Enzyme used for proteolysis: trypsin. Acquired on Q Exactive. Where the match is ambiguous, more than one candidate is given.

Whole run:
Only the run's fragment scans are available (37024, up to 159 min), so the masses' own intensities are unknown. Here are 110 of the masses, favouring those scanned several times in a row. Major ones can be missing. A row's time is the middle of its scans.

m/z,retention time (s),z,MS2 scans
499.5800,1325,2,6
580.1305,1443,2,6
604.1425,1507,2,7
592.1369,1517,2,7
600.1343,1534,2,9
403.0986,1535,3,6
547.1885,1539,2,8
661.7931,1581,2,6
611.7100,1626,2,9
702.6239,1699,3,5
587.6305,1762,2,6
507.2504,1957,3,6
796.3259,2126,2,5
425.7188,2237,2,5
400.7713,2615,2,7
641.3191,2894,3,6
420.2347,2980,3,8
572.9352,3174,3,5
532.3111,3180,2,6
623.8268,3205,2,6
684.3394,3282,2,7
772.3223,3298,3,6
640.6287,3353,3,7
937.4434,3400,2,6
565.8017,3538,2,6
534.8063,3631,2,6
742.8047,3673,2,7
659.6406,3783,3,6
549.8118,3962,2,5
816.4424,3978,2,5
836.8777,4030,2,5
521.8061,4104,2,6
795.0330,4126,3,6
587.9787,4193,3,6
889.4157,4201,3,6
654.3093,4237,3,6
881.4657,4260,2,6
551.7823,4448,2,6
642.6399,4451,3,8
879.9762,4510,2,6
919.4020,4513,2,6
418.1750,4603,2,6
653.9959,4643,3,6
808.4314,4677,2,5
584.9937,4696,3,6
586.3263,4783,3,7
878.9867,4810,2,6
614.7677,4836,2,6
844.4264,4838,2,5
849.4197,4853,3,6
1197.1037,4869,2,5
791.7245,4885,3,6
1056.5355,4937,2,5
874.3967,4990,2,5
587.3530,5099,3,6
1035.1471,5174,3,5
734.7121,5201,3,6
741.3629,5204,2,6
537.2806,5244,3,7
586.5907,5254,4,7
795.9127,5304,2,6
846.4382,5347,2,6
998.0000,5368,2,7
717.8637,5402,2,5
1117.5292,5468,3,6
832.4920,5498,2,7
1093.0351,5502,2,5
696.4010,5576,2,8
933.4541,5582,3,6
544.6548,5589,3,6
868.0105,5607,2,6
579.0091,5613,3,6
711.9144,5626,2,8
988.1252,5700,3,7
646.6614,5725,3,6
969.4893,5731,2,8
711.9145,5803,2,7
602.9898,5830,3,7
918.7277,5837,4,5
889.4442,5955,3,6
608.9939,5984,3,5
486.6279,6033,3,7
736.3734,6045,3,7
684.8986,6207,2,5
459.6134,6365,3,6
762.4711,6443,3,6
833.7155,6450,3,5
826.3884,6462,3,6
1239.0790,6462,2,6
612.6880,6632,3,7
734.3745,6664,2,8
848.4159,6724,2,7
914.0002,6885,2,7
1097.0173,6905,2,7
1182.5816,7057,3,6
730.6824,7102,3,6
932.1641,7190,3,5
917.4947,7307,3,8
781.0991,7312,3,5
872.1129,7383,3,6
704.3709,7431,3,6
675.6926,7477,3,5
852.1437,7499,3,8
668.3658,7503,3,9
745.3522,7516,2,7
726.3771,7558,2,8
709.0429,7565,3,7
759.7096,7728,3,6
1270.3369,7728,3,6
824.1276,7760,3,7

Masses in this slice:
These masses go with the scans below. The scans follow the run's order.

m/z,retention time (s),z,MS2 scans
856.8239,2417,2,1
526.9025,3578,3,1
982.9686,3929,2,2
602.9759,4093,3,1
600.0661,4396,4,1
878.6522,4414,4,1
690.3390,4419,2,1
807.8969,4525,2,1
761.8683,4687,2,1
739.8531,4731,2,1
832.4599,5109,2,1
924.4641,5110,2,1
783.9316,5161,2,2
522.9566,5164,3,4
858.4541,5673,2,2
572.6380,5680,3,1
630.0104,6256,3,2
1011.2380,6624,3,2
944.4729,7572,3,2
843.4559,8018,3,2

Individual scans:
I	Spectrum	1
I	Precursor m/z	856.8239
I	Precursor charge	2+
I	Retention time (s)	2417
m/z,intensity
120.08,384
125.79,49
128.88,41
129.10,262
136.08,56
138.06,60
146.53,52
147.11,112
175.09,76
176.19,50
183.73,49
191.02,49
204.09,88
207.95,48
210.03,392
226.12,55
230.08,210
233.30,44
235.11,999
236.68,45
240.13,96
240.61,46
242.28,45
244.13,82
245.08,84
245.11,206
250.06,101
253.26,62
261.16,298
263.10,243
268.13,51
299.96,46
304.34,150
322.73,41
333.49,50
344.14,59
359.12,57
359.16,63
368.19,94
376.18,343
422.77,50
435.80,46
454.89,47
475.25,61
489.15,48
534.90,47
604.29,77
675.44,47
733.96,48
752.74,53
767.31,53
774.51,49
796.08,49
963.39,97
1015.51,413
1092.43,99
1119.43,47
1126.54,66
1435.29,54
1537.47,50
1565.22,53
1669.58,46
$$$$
Leading candidate: DFNDEEDEDEVDNK
P(correct): 99%
Next best: n/a
Fragment assignments: 120.08 is Imm-F | 129.10 is y(1)-H2O | 147.11 is y(1) | 230.08 is int(ND) | 235.11 is a(2) | 244.13 is y(2)-NH3 | 245.08 is int(DE) | 261.16 is y(2) | 263.10 is b(2) | 344.14 is int(DEV) | 359.12 is int(NDE) | 359.16 is y(3)-NH3 | 376.18 is y(3) | 475.25 is y(4) | 489.15 is int(DEED) | 604.29 is y(5) | 963.39 is y(8) | 1092.43 is y(9)

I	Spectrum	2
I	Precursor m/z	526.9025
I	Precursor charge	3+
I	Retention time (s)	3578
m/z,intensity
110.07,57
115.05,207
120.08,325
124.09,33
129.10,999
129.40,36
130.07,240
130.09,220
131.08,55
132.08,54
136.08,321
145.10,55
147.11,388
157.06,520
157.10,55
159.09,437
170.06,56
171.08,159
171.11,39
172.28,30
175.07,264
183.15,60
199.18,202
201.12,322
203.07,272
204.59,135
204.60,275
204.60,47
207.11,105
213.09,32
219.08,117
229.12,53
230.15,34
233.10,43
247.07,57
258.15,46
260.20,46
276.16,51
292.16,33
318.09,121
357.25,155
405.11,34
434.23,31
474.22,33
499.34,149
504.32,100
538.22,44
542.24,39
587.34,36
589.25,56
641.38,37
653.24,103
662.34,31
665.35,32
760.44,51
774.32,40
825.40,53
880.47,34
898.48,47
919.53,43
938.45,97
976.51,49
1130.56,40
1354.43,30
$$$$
Leading candidate: SDDMTMEQHFPLK
P(correct): 99%
Next best: n/a
Fragment assignments: 110.07 is Imm-H | 120.08 is Imm-F | 129.10 is y(1)-H2O | 130.09 is y(1)-NH3 | 147.11 is y(1) | 175.07 is a(2) | 203.07 is b(2) | 260.20 is y(2) | 318.09 is b(3) | 357.25 is y(3) | 504.32 is y(4) | 542.24 is int(EQHF) | 641.38 is y(5) | 880.47 is y(7)-H2O | 898.48 is y(7) | 1130.56 is y(9)

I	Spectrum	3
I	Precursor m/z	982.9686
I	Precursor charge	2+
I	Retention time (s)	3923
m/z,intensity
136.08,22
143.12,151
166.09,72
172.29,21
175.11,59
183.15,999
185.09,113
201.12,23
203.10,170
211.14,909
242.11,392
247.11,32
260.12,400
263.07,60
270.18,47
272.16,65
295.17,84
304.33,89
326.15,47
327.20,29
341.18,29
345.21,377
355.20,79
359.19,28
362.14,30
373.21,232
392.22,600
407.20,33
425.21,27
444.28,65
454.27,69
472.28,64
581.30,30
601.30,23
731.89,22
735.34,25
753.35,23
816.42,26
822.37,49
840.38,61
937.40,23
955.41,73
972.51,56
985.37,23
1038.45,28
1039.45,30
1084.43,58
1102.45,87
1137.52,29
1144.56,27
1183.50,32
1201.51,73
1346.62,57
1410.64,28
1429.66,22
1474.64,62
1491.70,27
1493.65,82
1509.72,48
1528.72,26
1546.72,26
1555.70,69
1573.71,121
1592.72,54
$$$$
Leading candidate: TTGIVM[Oxidation]DSGDGVSHTVPIY
P(correct): 99%
Next best: n/a
Fragment assignments: 136.08 is Imm-Y | 175.11 is a(2) | 183.15 is int(PI-CO) | 185.09 is b(2)-H2O | 201.12 is int(TV) | 203.10 is b(2) | 211.14 is int(PI) | 242.11 is b(3)-H2O | 247.11 is int(VM[Oxidation]) | 260.12 is b(3) | 263.07 is int(M[Oxidation]D) | 270.18 is int(GIV) | 272.16 is int(TGI) | 295.17 is y(2) | 326.15 is int(SHT) | 345.21 is a(4) | 355.20 is b(4)-H2O | 362.14 is int(VM[Oxidation]D) | 373.21 is b(4) | 392.22 is y(3) | 425.21 is int(VSHT) | 444.28 is a(5) | 454.27 is b(5)-H2O | 472.28 is b(5) | 601.30 is b(6)-H2O | 816.42 is y(7) | 972.51 is y(9) | 1144.56 is y(11) | 1346.62 is y(13) | 1410.64 is b(15)-CH4SO | 1429.66 is y(14)-CH4SO | 1474.64 is b(15) | 1493.65 is y(14) | 1509.72 is b(16)-CH4SO | 1528.72 is y(15)-CH4SO | 1555.70 is b(16)-H2O | 1573.71 is b(16) | 1592.72 is y(15)

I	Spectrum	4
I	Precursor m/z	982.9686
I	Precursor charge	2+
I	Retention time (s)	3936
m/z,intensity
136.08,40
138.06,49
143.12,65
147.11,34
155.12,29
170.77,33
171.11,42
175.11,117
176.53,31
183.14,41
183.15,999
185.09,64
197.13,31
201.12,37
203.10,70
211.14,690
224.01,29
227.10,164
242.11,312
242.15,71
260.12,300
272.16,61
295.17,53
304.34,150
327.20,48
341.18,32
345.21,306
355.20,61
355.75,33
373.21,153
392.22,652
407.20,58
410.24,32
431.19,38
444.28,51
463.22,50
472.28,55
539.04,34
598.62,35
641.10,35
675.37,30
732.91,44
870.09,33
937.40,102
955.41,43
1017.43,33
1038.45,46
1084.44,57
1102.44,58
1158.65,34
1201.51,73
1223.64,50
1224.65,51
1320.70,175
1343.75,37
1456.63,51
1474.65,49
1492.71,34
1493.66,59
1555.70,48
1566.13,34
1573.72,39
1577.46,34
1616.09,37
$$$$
Same precursor as scan 3 and at about the same time. Shared peaks include that scan's b(3), b(4), b(5), b(15), b(16), y(2), y(3) and y(14).
Leading candidate: TTGIVM[Oxidation]DSGDGVSHTVPIY
P(correct): 85%
Next best: TTGIVMDSGDGVSH[Oxidation]TVPIY (5%)
Fragment assignments for the leading candidate: 136.08 is Imm-Y | 175.11 is a(2) | 185.09 is b(2)-H2O | 203.10 is b(2) | 242.11 is b(3)-H2O | 260.12 is b(3) | 272.16 is int(TGI) | 295.17 is y(2) | 345.21 is a(4) | 355.20 is b(4)-H2O | 373.21 is b(4) | 392.22 is y(3) | 444.28 is a(5) | 472.28 is b(5) | 1456.63 is b(15)-H2O | 1474.65 is b(15) | 1493.66 is y(14) | 1555.70 is b(16)-H2O | 1573.72 is b(16)

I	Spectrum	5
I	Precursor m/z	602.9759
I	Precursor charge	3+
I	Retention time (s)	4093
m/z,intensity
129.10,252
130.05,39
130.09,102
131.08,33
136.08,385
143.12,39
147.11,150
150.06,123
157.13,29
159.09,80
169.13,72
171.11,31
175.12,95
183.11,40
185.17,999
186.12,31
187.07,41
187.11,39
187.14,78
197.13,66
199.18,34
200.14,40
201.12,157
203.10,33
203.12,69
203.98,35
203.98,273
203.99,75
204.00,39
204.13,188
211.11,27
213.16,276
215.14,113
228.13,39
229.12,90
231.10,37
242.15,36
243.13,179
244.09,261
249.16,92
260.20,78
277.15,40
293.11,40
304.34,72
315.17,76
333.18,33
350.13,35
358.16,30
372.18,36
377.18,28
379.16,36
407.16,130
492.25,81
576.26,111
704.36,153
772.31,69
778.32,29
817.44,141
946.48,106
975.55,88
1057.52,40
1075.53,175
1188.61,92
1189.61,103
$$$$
Leading candidate: IVGGEYLEEIKNEEGK
P(correct): 99%
Next best: n/a
Fragment assignments: 129.10 is y(1)-H2O | 130.09 is y(1)-NH3 | 136.08 is Imm-Y | 147.11 is y(1) | 185.17 is a(2) | 186.12 is y(2)-H2O | 187.07 is int(GE) | 187.11 is y(2)-NH3 | 204.13 is y(2) | 213.16 is b(2) | 215.14 is int(LE-CO) | 243.13 is int(LE) | 244.09 is int(NE) | 249.16 is int(YL-CO) | 277.15 is int(YL) | 293.11 is int(EY) | 315.17 is y(3)-H2O | 333.18 is y(3) | 350.13 is int(GEY) | 372.18 is int(LEE) | 407.16 is int(GGEY) | 576.26 is y(5) | 704.36 is y(6) | 817.44 is y(7) | 946.48 is y(8) | 1057.52 is y(9)-H2O | 1075.53 is y(9) | 1188.61 is y(10) | 1189.61 is y(10)+i

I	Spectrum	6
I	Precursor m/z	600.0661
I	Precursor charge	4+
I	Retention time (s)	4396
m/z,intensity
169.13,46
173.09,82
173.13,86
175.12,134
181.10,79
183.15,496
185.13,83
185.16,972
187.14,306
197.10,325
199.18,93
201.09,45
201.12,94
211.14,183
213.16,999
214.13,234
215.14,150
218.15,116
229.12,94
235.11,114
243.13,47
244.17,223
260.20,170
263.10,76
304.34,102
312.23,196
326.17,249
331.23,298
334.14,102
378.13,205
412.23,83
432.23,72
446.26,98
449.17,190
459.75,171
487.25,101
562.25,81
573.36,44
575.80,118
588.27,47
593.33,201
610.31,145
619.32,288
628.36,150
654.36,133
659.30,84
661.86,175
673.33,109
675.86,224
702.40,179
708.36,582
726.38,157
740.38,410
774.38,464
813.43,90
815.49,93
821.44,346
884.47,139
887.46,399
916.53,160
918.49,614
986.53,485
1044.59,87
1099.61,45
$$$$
Leading candidate: GRPTIEGRPGESLEPLDFDALK
P(correct): 99%
Next best: n/a
Fragment assignments: 197.10 is b(2)-NH3 | 214.13 is b(2) | 260.20 is y(2) | 326.17 is int(PLD) | 331.23 is y(3) | 334.14 is int(FDA) | 378.13 is int(DFD) | 412.23 is b(4) | 446.26 is y(4) | 449.17 is int(DFDA) | 459.75 is y(8)^2 | 575.80 is b(11)^2 | 588.27 is int(PLDFD) | 593.33 is y(5) | 610.31 is b(12)-H2O^2 | 619.32 is b(12)^2 | 654.36 is b(6) | 659.30 is int(PLDFDA) | 675.86 is b(13)^2 | 708.36 is y(6) | 740.38 is b(14)^2 | 821.44 is y(7) | 918.49 is y(8)
Likely also present: FQRPVQGATLEEILAK, charge 3, m/z 600.67; its peaks: 218.15 is y(2) | 432.23 is b(3) | 573.36 is y(5) | 628.36 is b(5) | 702.40 is y(6) | 813.43 is b(7) | 815.49 is y(7) | 884.47 is b(8) | 916.53 is y(8) | 1044.59 is y(10)

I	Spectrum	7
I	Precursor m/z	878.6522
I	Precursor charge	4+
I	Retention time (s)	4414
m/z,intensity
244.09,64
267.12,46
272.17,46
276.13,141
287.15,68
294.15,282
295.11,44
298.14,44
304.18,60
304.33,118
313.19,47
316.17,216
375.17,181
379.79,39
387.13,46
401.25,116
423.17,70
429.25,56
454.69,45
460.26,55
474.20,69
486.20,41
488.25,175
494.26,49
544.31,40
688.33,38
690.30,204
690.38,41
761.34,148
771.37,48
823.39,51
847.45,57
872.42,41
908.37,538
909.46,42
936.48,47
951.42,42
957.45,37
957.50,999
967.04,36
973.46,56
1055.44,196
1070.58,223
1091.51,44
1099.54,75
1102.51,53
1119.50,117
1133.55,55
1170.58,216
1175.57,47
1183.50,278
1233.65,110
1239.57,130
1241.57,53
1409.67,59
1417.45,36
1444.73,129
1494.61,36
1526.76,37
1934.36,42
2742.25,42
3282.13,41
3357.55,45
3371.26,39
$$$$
Leading candidate: FRC[Carbamidomethyl]PEAM[Oxidation]FQPSFLGMEASGIHETTYNSIM[Oxidation]K
P(correct): 90%
Next best: n/a
Fragment assignments: 287.15 is b(2)-NH3 | 294.15 is y(2) | 298.14 is int(PEA) | 304.18 is b(2) | 387.13 is int(C[Carbamidomethyl]PE) | 423.17 is int(M[Oxidation]FQ) | 454.69 is b(7)^2 | 494.26 is y(4) | 544.31 is y(5)-CH4SO | 690.30 is b(5) | 761.34 is b(6) | 771.37 is y(6) | 872.42 is y(7) | 908.37 is b(7) | 909.46 is y(8)-CH4SO | 973.46 is y(8) | 1055.44 is b(8) | 1102.51 is y(9) | 1119.50 is b(9)-CH4SO | 1175.57 is y(10)-CH4SO | 1183.50 is b(9) | 1239.57 is y(10) | 1409.67 is y(12)
Likely also present: LAEPNYLPTEQDVLR, charge 2, m/z 879.46; its peaks: 688.33 is b(6) | 957.50 is y(8) | 1070.58 is y(9) | 1233.65 is y(10) | 1444.73 is y(12)

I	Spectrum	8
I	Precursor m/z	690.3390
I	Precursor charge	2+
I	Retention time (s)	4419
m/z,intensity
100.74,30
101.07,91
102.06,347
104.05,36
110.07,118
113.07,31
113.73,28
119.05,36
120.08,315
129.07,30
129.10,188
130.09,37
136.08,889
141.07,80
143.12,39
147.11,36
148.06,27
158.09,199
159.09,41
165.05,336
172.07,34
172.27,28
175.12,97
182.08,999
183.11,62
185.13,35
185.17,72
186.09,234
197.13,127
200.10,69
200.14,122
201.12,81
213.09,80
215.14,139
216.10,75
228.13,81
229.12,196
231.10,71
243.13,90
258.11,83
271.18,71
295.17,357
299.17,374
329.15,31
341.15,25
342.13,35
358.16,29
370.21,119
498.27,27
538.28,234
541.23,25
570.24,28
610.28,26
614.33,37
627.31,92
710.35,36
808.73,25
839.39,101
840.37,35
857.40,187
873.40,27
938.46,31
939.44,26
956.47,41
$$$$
Leading candidate: NALAQETEVELY
P(correct): 99%
Next best: n/a
Fragment assignments: 101.07 is Imm-Q | 102.06 is Imm-E | 136.08 is Imm-Y | 158.09 is a(2) | 182.08 is y(1) | 185.13 is int(AL) | 186.09 is b(2) | 200.10 is int(AQ) | 201.12 is int(EV-CO) | 213.09 is int(ET-H2O) | 215.14 is int(EL-CO) | 229.12 is int(EV) | 231.10 is int(ET) | 243.13 is int(EL) | 258.11 is int(QE) | 271.18 is a(3) | 295.17 is y(2) | 299.17 is b(3) | 329.15 is int(AQE) | 358.16 is int(EVE) | 370.21 is b(4) | 498.27 is b(5) | 610.28 is b(6)-NH3 | 627.31 is b(6) | 710.35 is b(7)-H2O | 839.39 is b(8)-H2O | 840.37 is b(8)-NH3 | 857.40 is b(8) | 938.46 is b(9)-H2O | 939.44 is b(9)-NH3 | 956.47 is b(9)

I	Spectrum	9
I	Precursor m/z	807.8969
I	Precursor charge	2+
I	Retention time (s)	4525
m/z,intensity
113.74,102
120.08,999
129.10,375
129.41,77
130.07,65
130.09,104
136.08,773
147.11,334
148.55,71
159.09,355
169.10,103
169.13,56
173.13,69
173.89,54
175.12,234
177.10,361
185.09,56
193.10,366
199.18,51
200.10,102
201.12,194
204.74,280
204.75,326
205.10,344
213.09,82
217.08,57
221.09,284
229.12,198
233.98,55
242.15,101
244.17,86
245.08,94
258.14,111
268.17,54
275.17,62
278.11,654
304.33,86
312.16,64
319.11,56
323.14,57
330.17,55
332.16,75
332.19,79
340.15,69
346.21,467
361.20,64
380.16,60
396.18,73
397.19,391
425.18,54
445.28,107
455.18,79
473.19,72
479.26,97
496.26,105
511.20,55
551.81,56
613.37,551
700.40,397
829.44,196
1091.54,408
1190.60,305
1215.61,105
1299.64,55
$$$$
Leading candidate: GYGFVDFESPAVAQK
P(correct): 99%
Next best: n/a
Fragment assignments: 120.08 is Imm-F | 129.10 is y(1)-H2O | 130.09 is y(1)-NH3 | 136.08 is Imm-Y | 147.11 is y(1) | 169.10 is int(PA) | 177.10 is int(GF-CO) | 185.09 is int(SP) | 193.10 is a(2) | 200.10 is int(AQ) | 205.10 is int(GF) | 217.08 is int(ES) | 221.09 is b(2) | 242.15 is int(AVA) | 258.14 is y(2)-NH3 | 268.17 is int(PAV) | 275.17 is y(2) | 278.11 is b(3) | 346.21 is y(3) | 397.19 is a(4) | 425.18 is b(4) | 445.28 is y(4) | 613.37 is y(6) | 700.40 is y(7) | 829.44 is y(8) | 1091.54 is y(10) | 1190.60 is y(11)

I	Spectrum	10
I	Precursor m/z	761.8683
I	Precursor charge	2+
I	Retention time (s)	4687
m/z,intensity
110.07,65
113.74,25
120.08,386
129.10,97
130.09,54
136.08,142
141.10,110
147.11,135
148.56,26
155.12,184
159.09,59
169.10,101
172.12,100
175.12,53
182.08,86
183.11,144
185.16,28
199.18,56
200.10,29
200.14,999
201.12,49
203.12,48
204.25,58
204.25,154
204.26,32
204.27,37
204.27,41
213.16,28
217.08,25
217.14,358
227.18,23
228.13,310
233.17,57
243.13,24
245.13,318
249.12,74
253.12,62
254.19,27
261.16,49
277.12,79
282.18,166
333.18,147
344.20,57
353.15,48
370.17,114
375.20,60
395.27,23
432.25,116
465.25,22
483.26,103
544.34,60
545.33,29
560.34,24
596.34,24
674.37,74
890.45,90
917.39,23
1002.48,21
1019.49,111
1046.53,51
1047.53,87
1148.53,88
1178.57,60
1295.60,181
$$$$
Leading candidate: NIFEETDELVGEK
P(correct): 99%
Next best: n/a
Fragment assignments: 120.08 is Imm-F | 129.10 is y(1)-H2O | 130.09 is y(1)-NH3 | 147.11 is y(1) | 185.16 is int(LV-CO) | 200.14 is a(2) | 213.16 is int(LV) | 217.08 is int(TD) | 228.13 is b(2) | 233.17 is int(IF-CO) | 243.13 is int(EL) | 249.12 is int(FE-CO) | 261.16 is int(IF) | 277.12 is int(FE) | 333.18 is y(3) | 375.20 is b(3) | 432.25 is y(4) | 545.33 is y(5) | 674.37 is y(6) | 890.45 is y(8) | 1019.49 is y(9) | 1148.53 is y(10) | 1295.60 is y(11)

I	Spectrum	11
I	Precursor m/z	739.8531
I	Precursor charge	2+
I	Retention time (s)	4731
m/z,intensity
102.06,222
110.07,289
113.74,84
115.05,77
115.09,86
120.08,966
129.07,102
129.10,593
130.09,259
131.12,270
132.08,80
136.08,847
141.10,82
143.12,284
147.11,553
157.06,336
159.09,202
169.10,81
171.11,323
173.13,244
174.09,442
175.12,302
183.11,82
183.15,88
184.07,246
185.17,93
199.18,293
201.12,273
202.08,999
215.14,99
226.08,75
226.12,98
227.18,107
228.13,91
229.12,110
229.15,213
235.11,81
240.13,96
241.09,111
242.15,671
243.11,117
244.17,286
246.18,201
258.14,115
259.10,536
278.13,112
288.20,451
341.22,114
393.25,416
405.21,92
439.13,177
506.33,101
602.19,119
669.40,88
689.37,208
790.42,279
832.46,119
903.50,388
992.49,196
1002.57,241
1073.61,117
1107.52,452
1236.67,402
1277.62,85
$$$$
Leading candidate: NSGIDC[Carbamidomethyl]YYIFVK
P(correct): 99%
Next best: n/a
Fragment assignments: 120.08 is Imm-F | 129.10 is y(1)-H2O | 130.09 is y(1)-NH3 | 136.08 is Imm-Y | 143.12 is int(GI-CO) | 147.11 is y(1) | 171.11 is int(GI) | 174.09 is a(2) | 184.07 is b(2)-H2O | 201.12 is int(ID-CO) | 202.08 is b(2) | 229.12 is int(ID) | 229.15 is y(2)-NH3 | 240.13 is int(SGI-H2O) | 241.09 is b(3)-H2O | 246.18 is y(2) | 258.14 is int(SGI) | 259.10 is b(3) | 393.25 is y(3) | 439.13 is int(DC[Carbamidomethyl]Y) | 506.33 is y(4) | 602.19 is int(DC[Carbamidomethyl]YY) | 669.40 is y(5) | 832.46 is y(6) | 992.49 is y(7) | 1107.52 is y(8) | 1277.62 is y(10)

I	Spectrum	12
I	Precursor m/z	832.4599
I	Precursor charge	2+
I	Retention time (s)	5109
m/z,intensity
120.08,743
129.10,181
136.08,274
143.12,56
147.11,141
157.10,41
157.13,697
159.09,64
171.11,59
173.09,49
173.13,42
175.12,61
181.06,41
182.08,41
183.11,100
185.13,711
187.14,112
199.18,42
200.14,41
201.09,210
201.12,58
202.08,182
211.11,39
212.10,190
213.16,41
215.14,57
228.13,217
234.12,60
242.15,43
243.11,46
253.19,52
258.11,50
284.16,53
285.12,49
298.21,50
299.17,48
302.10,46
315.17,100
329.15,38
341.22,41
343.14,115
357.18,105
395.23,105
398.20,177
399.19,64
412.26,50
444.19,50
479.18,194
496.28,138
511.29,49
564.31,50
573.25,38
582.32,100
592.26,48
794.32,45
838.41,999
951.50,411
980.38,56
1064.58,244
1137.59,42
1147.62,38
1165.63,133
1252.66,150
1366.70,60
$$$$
Leading candidate: AIINSTILPNMTFTK
P(correct): 99%
Next best: n/a
Fragment assignments: 120.08 is Imm-F | 129.10 is y(1)-H2O | 147.11 is y(1) | 157.13 is a(2) | 185.13 is b(2) | 187.14 is int(TI-CO) | 200.14 is int(IN-CO) | 202.08 is int(NS) | 212.10 is int(PN) | 215.14 is int(TI) | 228.13 is int(IN) | 298.21 is b(3) | 315.17 is int(INS) | 341.22 is int(IIN) | 343.14 is int(PNM) | 395.23 is y(3) | 412.26 is b(4) | 444.19 is int(PNMT) | 496.28 is y(4) | 582.32 is b(6)-H2O | 838.41 is y(7) | 951.50 is y(8) | 1064.58 is y(9) | 1147.62 is y(10)-H2O | 1165.63 is y(10) | 1252.66 is y(11) | 1366.70 is y(12)

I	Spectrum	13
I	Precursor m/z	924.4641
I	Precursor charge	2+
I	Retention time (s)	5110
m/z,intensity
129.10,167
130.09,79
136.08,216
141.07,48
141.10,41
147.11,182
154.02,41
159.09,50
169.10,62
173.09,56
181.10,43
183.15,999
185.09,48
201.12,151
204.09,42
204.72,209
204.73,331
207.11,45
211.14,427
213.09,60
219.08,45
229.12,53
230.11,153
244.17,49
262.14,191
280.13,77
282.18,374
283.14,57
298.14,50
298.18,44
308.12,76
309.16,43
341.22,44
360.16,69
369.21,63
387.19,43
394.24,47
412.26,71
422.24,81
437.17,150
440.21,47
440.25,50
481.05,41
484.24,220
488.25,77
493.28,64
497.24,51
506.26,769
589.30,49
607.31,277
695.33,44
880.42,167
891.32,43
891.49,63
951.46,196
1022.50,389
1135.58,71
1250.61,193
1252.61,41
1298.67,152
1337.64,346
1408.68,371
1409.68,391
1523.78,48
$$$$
Leading candidate: AGTPIASDIAAC[Carbamidomethyl]ITPFDK
P(correct): 99%
Next best: n/a
Fragment assignments: 129.10 is y(1)-H2O | 130.09 is y(1)-NH3 | 147.11 is y(1) | 183.15 is int(PI-CO) | 201.12 is int(DI-CO) | 211.14 is int(PI) | 229.12 is int(DI) | 230.11 is b(3) | 262.14 is y(2) | 282.18 is int(PIA) | 309.16 is b(4)-H2O | 360.16 is int(PFD) | 369.21 is int(GTPI) | 387.19 is int(IASD) | 412.26 is a(5) | 422.24 is b(5)-H2O | 440.25 is b(5) | 484.24 is int(PIASD) | 488.25 is y(4)-H2O | 493.28 is b(6)-H2O | 506.26 is y(4) | 589.30 is y(5)-H2O | 607.31 is y(5) | 695.33 is b(8)-H2O | 880.42 is y(7) | 951.46 is y(8) | 1022.50 is y(9) | 1135.58 is y(10) | 1250.61 is y(11) | 1337.64 is y(12) | 1408.68 is y(13) | 1409.68 is y(13)+i

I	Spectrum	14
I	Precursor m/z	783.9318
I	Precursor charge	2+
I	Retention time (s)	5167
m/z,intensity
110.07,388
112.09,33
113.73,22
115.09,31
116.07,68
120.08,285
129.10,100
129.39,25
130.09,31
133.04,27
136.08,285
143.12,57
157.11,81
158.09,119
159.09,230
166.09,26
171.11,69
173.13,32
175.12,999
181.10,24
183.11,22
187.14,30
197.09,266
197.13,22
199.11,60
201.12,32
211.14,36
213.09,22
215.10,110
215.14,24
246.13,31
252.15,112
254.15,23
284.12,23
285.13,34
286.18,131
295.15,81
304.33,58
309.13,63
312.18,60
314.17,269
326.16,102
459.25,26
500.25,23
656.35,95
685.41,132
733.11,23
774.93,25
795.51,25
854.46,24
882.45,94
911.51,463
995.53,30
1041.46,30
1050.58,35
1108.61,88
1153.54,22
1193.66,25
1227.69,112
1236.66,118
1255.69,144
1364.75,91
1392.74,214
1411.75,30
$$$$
Leading candidate: [Acetyl]-TAVWRPELLFHR
P(correct): 99%
Next best: n/a
Fragment assignments: 110.07 is Imm-H | 112.09 is Imm-R-NH3 | 116.07 is a(1) | 120.08 is Imm-F | 143.12 is int(AV-CO) | 157.11 is y(1)-H2O | 158.09 is y(1)-NH3 | 159.09 is Imm-W | 171.11 is int(AV) | 175.12 is y(1) | 197.09 is b(2)-H2O | 215.10 is b(2) | 285.13 is int(FH) | 286.18 is a(3) | 295.15 is y(2)-NH3 | 312.18 is y(2) | 314.17 is b(3) | 459.25 is y(3) | 500.25 is b(4) | 656.35 is b(5) | 685.41 is y(5) | 774.93 is precursor-H2O^2 | 854.46 is a(7) | 882.45 is b(7) | 911.51 is y(7) | 995.53 is b(8) | 1050.58 is y(8)-NH3 | 1108.61 is b(9) | 1227.69 is a(10) | 1236.66 is y(9)-NH3 | 1255.69 is b(10) | 1364.75 is a(11) | 1392.74 is b(11)

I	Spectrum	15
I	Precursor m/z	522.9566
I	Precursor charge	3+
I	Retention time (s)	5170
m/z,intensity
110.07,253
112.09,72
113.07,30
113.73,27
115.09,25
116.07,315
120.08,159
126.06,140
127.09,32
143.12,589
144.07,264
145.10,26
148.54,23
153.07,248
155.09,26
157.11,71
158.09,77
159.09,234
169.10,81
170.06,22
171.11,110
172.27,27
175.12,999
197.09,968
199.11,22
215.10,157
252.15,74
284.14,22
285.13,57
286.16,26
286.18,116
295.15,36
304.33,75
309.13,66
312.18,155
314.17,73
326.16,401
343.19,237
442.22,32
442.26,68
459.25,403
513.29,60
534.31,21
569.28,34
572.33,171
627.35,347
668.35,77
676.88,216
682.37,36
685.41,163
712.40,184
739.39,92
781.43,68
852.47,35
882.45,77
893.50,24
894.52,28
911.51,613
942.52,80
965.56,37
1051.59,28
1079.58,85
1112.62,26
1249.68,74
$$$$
Same neutral mass as scan 14, at another charge and at about the same time. Shared peaks include that scan's b(2), b(3), b(7), y(1), y(2), y(3), y(5) and y(7).
Leading candidate: [Acetyl]-TAVWRPELLFHR
P(correct): 99%
Next best: n/a
Fragment assignments: 110.07 is Imm-H | 112.09 is Imm-R-NH3 | 116.07 is a(1) | 120.08 is Imm-F | 143.12 is int(AV-CO) | 144.07 is b(1) | 157.11 is y(1)-H2O | 158.09 is y(1)-NH3 | 159.09 is Imm-W | 171.11 is int(AV) | 175.12 is y(1) | 197.09 is b(2)-H2O | 215.10 is b(2) | 285.13 is int(FH) | 286.16 is int(VW) | 286.18 is a(3) | 295.15 is y(2)-NH3 | 312.18 is y(2) | 314.17 is b(3) | 343.19 is int(WR) | 442.22 is y(3)-NH3 | 442.26 is int(VWR) | 459.25 is y(3) | 513.29 is int(AVWR) | 534.31 is y(8)^2 | 569.28 is int(WRPE) | 572.33 is y(4) | 627.35 is y(9)^2 | 676.88 is y(10)^2 | 685.41 is y(5) | 712.40 is y(11)^2 | 882.45 is b(7) | 893.50 is y(7)-H2O | 911.51 is y(7)

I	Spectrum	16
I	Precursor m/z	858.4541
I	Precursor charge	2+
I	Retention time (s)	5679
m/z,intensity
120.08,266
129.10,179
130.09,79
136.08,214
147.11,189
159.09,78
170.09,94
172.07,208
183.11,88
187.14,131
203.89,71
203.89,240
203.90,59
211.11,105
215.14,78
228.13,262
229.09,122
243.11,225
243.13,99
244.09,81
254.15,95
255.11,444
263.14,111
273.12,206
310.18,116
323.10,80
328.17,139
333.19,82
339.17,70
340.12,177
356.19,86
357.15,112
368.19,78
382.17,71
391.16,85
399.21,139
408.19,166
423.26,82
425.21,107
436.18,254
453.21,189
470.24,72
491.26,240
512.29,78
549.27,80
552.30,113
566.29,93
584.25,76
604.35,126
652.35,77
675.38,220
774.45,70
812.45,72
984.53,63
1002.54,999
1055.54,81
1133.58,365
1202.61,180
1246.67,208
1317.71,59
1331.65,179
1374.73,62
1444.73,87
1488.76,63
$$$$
Leading candidate: LNNGALMPMVALGTWK
P(correct): 99%
Next best: n/a
Fragment assignments: 129.10 is y(1)-H2O | 130.09 is y(1)-NH3 | 147.11 is y(1) | 159.09 is Imm-W | 211.11 is b(2)-NH3 | 228.13 is b(2) | 243.11 is int(NGA) | 328.17 is int(PMV) | 333.19 is y(2) | 356.19 is int(NGAL) | 357.15 is int(NNGA) | 382.17 is b(4)-NH3 | 399.21 is int(PMVA) | 453.21 is b(5)-NH3 | 470.24 is b(5) | 491.26 is y(4) | 512.29 is int(PMVAL) | 566.29 is b(6)-NH3 | 604.35 is y(5) | 675.38 is y(6) | 774.45 is y(7) | 984.53 is y(9)-H2O | 1002.54 is y(9) | 1133.58 is y(10) | 1246.67 is y(11) | 1317.71 is y(12) | 1374.73 is y(13) | 1488.76 is y(14)
Likely also present: NGTIEFNEFLEIYK, charge 2, m/z 858.93; its peaks: 172.07 is b(2) | 273.12 is b(3) | 310.18 is y(2) | 423.26 is y(3) | 552.30 is y(4) | 812.45 is y(6) | 1055.54 is y(8) | 1202.61 is y(9) | 1331.65 is y(10) | 1444.73 is y(11)

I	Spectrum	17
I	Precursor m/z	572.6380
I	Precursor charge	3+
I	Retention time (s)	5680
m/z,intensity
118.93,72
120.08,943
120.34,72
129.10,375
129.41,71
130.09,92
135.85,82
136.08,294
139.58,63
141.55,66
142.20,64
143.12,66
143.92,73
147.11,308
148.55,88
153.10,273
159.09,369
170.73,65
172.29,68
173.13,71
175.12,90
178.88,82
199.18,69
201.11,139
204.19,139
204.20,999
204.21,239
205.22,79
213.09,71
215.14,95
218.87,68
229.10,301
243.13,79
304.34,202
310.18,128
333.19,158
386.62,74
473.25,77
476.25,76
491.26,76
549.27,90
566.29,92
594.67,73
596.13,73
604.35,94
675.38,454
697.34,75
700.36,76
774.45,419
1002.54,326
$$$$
The same neutral mass as scan 16, at another charge and at about the same time. Shared peaks include that scan's y(1), y(2), y(4), y(5), y(6), y(7) and y(9).
Leading candidate: LNNGALMPMVALGTWK
P(correct): 90%
Next best: n/a
Fragment assignments: 129.10 is y(1)-H2O | 130.09 is y(1)-NH3 | 147.11 is y(1) | 159.09 is Imm-W | 333.19 is y(2) | 473.25 is y(4)-H2O | 491.26 is y(4) | 566.29 is b(6)-NH3 | 604.35 is y(5) | 675.38 is y(6) | 697.34 is b(7)-NH3 | 774.45 is y(7) | 1002.54 is y(9)

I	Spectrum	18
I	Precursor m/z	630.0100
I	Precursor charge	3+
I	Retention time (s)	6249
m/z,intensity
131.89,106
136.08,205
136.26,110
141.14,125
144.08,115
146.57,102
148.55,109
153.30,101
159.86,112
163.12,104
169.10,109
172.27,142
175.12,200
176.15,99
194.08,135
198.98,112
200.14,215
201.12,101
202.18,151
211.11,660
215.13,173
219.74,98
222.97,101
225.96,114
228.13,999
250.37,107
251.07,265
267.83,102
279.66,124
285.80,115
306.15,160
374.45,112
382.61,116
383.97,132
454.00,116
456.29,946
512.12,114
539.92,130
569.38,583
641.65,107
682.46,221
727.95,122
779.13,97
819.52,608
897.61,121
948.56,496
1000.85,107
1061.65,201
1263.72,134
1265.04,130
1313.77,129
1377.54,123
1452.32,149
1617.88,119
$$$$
Leading candidate: VQYSFAMLEHLLPAIR
P(correct): 99%
Next best: n/a
Fragment assignments: 136.08 is Imm-Y | 169.10 is int(PA) | 175.12 is y(1) | 200.14 is a(2) | 211.11 is b(2)-NH3 | 228.13 is b(2) | 306.15 is int(SFA) | 456.29 is y(4) | 569.38 is y(5) | 682.46 is y(6) | 819.52 is y(7) | 948.56 is y(8) | 1061.65 is y(9) | 1263.72 is y(11)

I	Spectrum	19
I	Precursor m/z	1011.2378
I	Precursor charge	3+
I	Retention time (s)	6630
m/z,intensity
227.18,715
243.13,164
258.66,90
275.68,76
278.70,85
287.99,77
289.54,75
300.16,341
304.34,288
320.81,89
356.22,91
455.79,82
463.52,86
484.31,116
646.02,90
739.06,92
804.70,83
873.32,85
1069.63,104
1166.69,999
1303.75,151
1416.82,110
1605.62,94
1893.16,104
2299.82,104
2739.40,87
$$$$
Leading candidate: IILEGVSNQNYIGTIIHPAGNIAELLLR
P(correct): 60%
Next best: n/a
Fragment assignments: 227.18 is b(2) | 243.13 is int(LE) | 300.16 is int(LEG) | 356.22 is int(ILE) | 1069.63 is y(10) | 1166.69 is y(11) | 1303.75 is y(12) | 1416.82 is y(13)

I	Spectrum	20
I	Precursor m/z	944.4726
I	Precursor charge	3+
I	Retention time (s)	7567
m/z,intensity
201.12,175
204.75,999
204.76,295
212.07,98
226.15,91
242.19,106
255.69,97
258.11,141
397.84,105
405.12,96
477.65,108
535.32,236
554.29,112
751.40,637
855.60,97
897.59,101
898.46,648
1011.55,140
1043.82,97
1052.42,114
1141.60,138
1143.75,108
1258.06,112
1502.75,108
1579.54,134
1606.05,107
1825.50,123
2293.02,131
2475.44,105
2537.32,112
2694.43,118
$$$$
Leading candidate: LSISNLDFGVSDSDIQELFSEFGALK
P(correct): 60%
Next best: n/a
Fragment assignments: 201.12 is b(2) | 242.19 is y(2)-H2O | 405.12 is int(SDSD) | 535.32 is y(5) | 751.40 is y(7) | 898.46 is y(8) | 1011.55 is y(9)

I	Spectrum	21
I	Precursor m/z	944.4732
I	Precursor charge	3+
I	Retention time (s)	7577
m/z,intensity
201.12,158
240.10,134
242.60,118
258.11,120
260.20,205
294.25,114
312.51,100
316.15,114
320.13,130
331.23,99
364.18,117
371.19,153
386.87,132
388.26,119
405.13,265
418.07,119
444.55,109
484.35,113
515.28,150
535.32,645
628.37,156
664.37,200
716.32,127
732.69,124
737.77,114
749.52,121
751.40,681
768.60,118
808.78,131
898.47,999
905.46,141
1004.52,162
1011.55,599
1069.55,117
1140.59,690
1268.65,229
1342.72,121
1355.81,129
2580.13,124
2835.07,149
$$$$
Leading candidate: LSISNLDFGVSDSDIQELFSEFGALK
P(correct): 99%
Next best: n/a
Fragment assignments: 201.12 is b(2) | 240.10 is int(QE-H2O) | 258.11 is int(QE) | 260.20 is y(2) | 316.15 is int(SDI) | 320.13 is int(DFG) | 331.23 is y(3) | 371.19 is int(IQE) | 388.26 is y(4) | 405.13 is int(SDSD) | 515.28 is b(5) | 535.32 is y(5) | 628.37 is b(6) | 664.37 is y(6) | 751.40 is y(7) | 898.47 is y(8) | 1011.55 is y(9) | 1140.59 is y(10) | 1268.65 is y(11)

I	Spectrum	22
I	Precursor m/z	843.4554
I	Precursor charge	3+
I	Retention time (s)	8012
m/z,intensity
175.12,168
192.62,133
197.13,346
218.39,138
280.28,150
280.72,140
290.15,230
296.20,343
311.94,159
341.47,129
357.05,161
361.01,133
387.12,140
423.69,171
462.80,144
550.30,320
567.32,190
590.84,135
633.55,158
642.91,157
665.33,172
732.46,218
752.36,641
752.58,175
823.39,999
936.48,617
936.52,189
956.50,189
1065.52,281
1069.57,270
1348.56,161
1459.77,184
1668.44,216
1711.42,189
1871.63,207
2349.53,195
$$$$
Leading candidate: QLLEELTELPVVVELASDFLDR
P(correct): 90%
Next best: n/a
Fragment assignments: 175.12 is y(1) | 197.13 is int(PV) | 290.15 is y(2) | 296.20 is int(PVV) | 550.30 is y(4) | 665.33 is y(5) | 752.36 is y(6) | 823.39 is y(7) | 936.48 is y(8) | 956.50 is b(8) | 1065.52 is y(9) | 1069.57 is b(9) | 1459.77 is y(13)

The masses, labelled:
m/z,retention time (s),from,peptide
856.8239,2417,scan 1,DFNDEEDEDEVDNK
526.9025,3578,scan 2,SDDMTMEQHFPLK
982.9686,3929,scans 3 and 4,TTGIVM[Oxidation]DSGDGVSHTVPIY
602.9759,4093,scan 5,IVGGEYLEEIKNEEGK
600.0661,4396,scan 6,GRPTIEGRPGESLEPLDFDALK
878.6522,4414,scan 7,FRC[Carbamidomethyl]PEAM[Oxidation]FQPSFLGMEASGIHETTYNSIM[Oxidation]K
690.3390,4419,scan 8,NALAQETEVELY
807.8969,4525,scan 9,GYGFVDFESPAVAQK
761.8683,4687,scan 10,NIFEETDELVGEK
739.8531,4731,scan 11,NSGIDC[Carbamidomethyl]YYIFVK
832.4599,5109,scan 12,AIINSTILPNMTFTK
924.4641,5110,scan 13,AGTPIASDIAAC[Carbamidomethyl]ITPFDK
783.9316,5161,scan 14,[Acetyl]-TAVWRPELLFHR
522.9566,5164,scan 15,[Acetyl]-TAVWRPELLFHR
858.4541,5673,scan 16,LNNGALMPMVALGTWK
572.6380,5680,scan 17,LNNGALMPMVALGTWK
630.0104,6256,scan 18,VQYSFAMLEHLLPAIR
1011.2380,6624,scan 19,IILEGVSNQNYIGTIIHPAGNIAELLLR (uncertain)
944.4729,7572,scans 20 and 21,LSISNLDFGVSDSDIQELFSEFGALK
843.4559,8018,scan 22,QLLEELTELPVVVELASDFLDR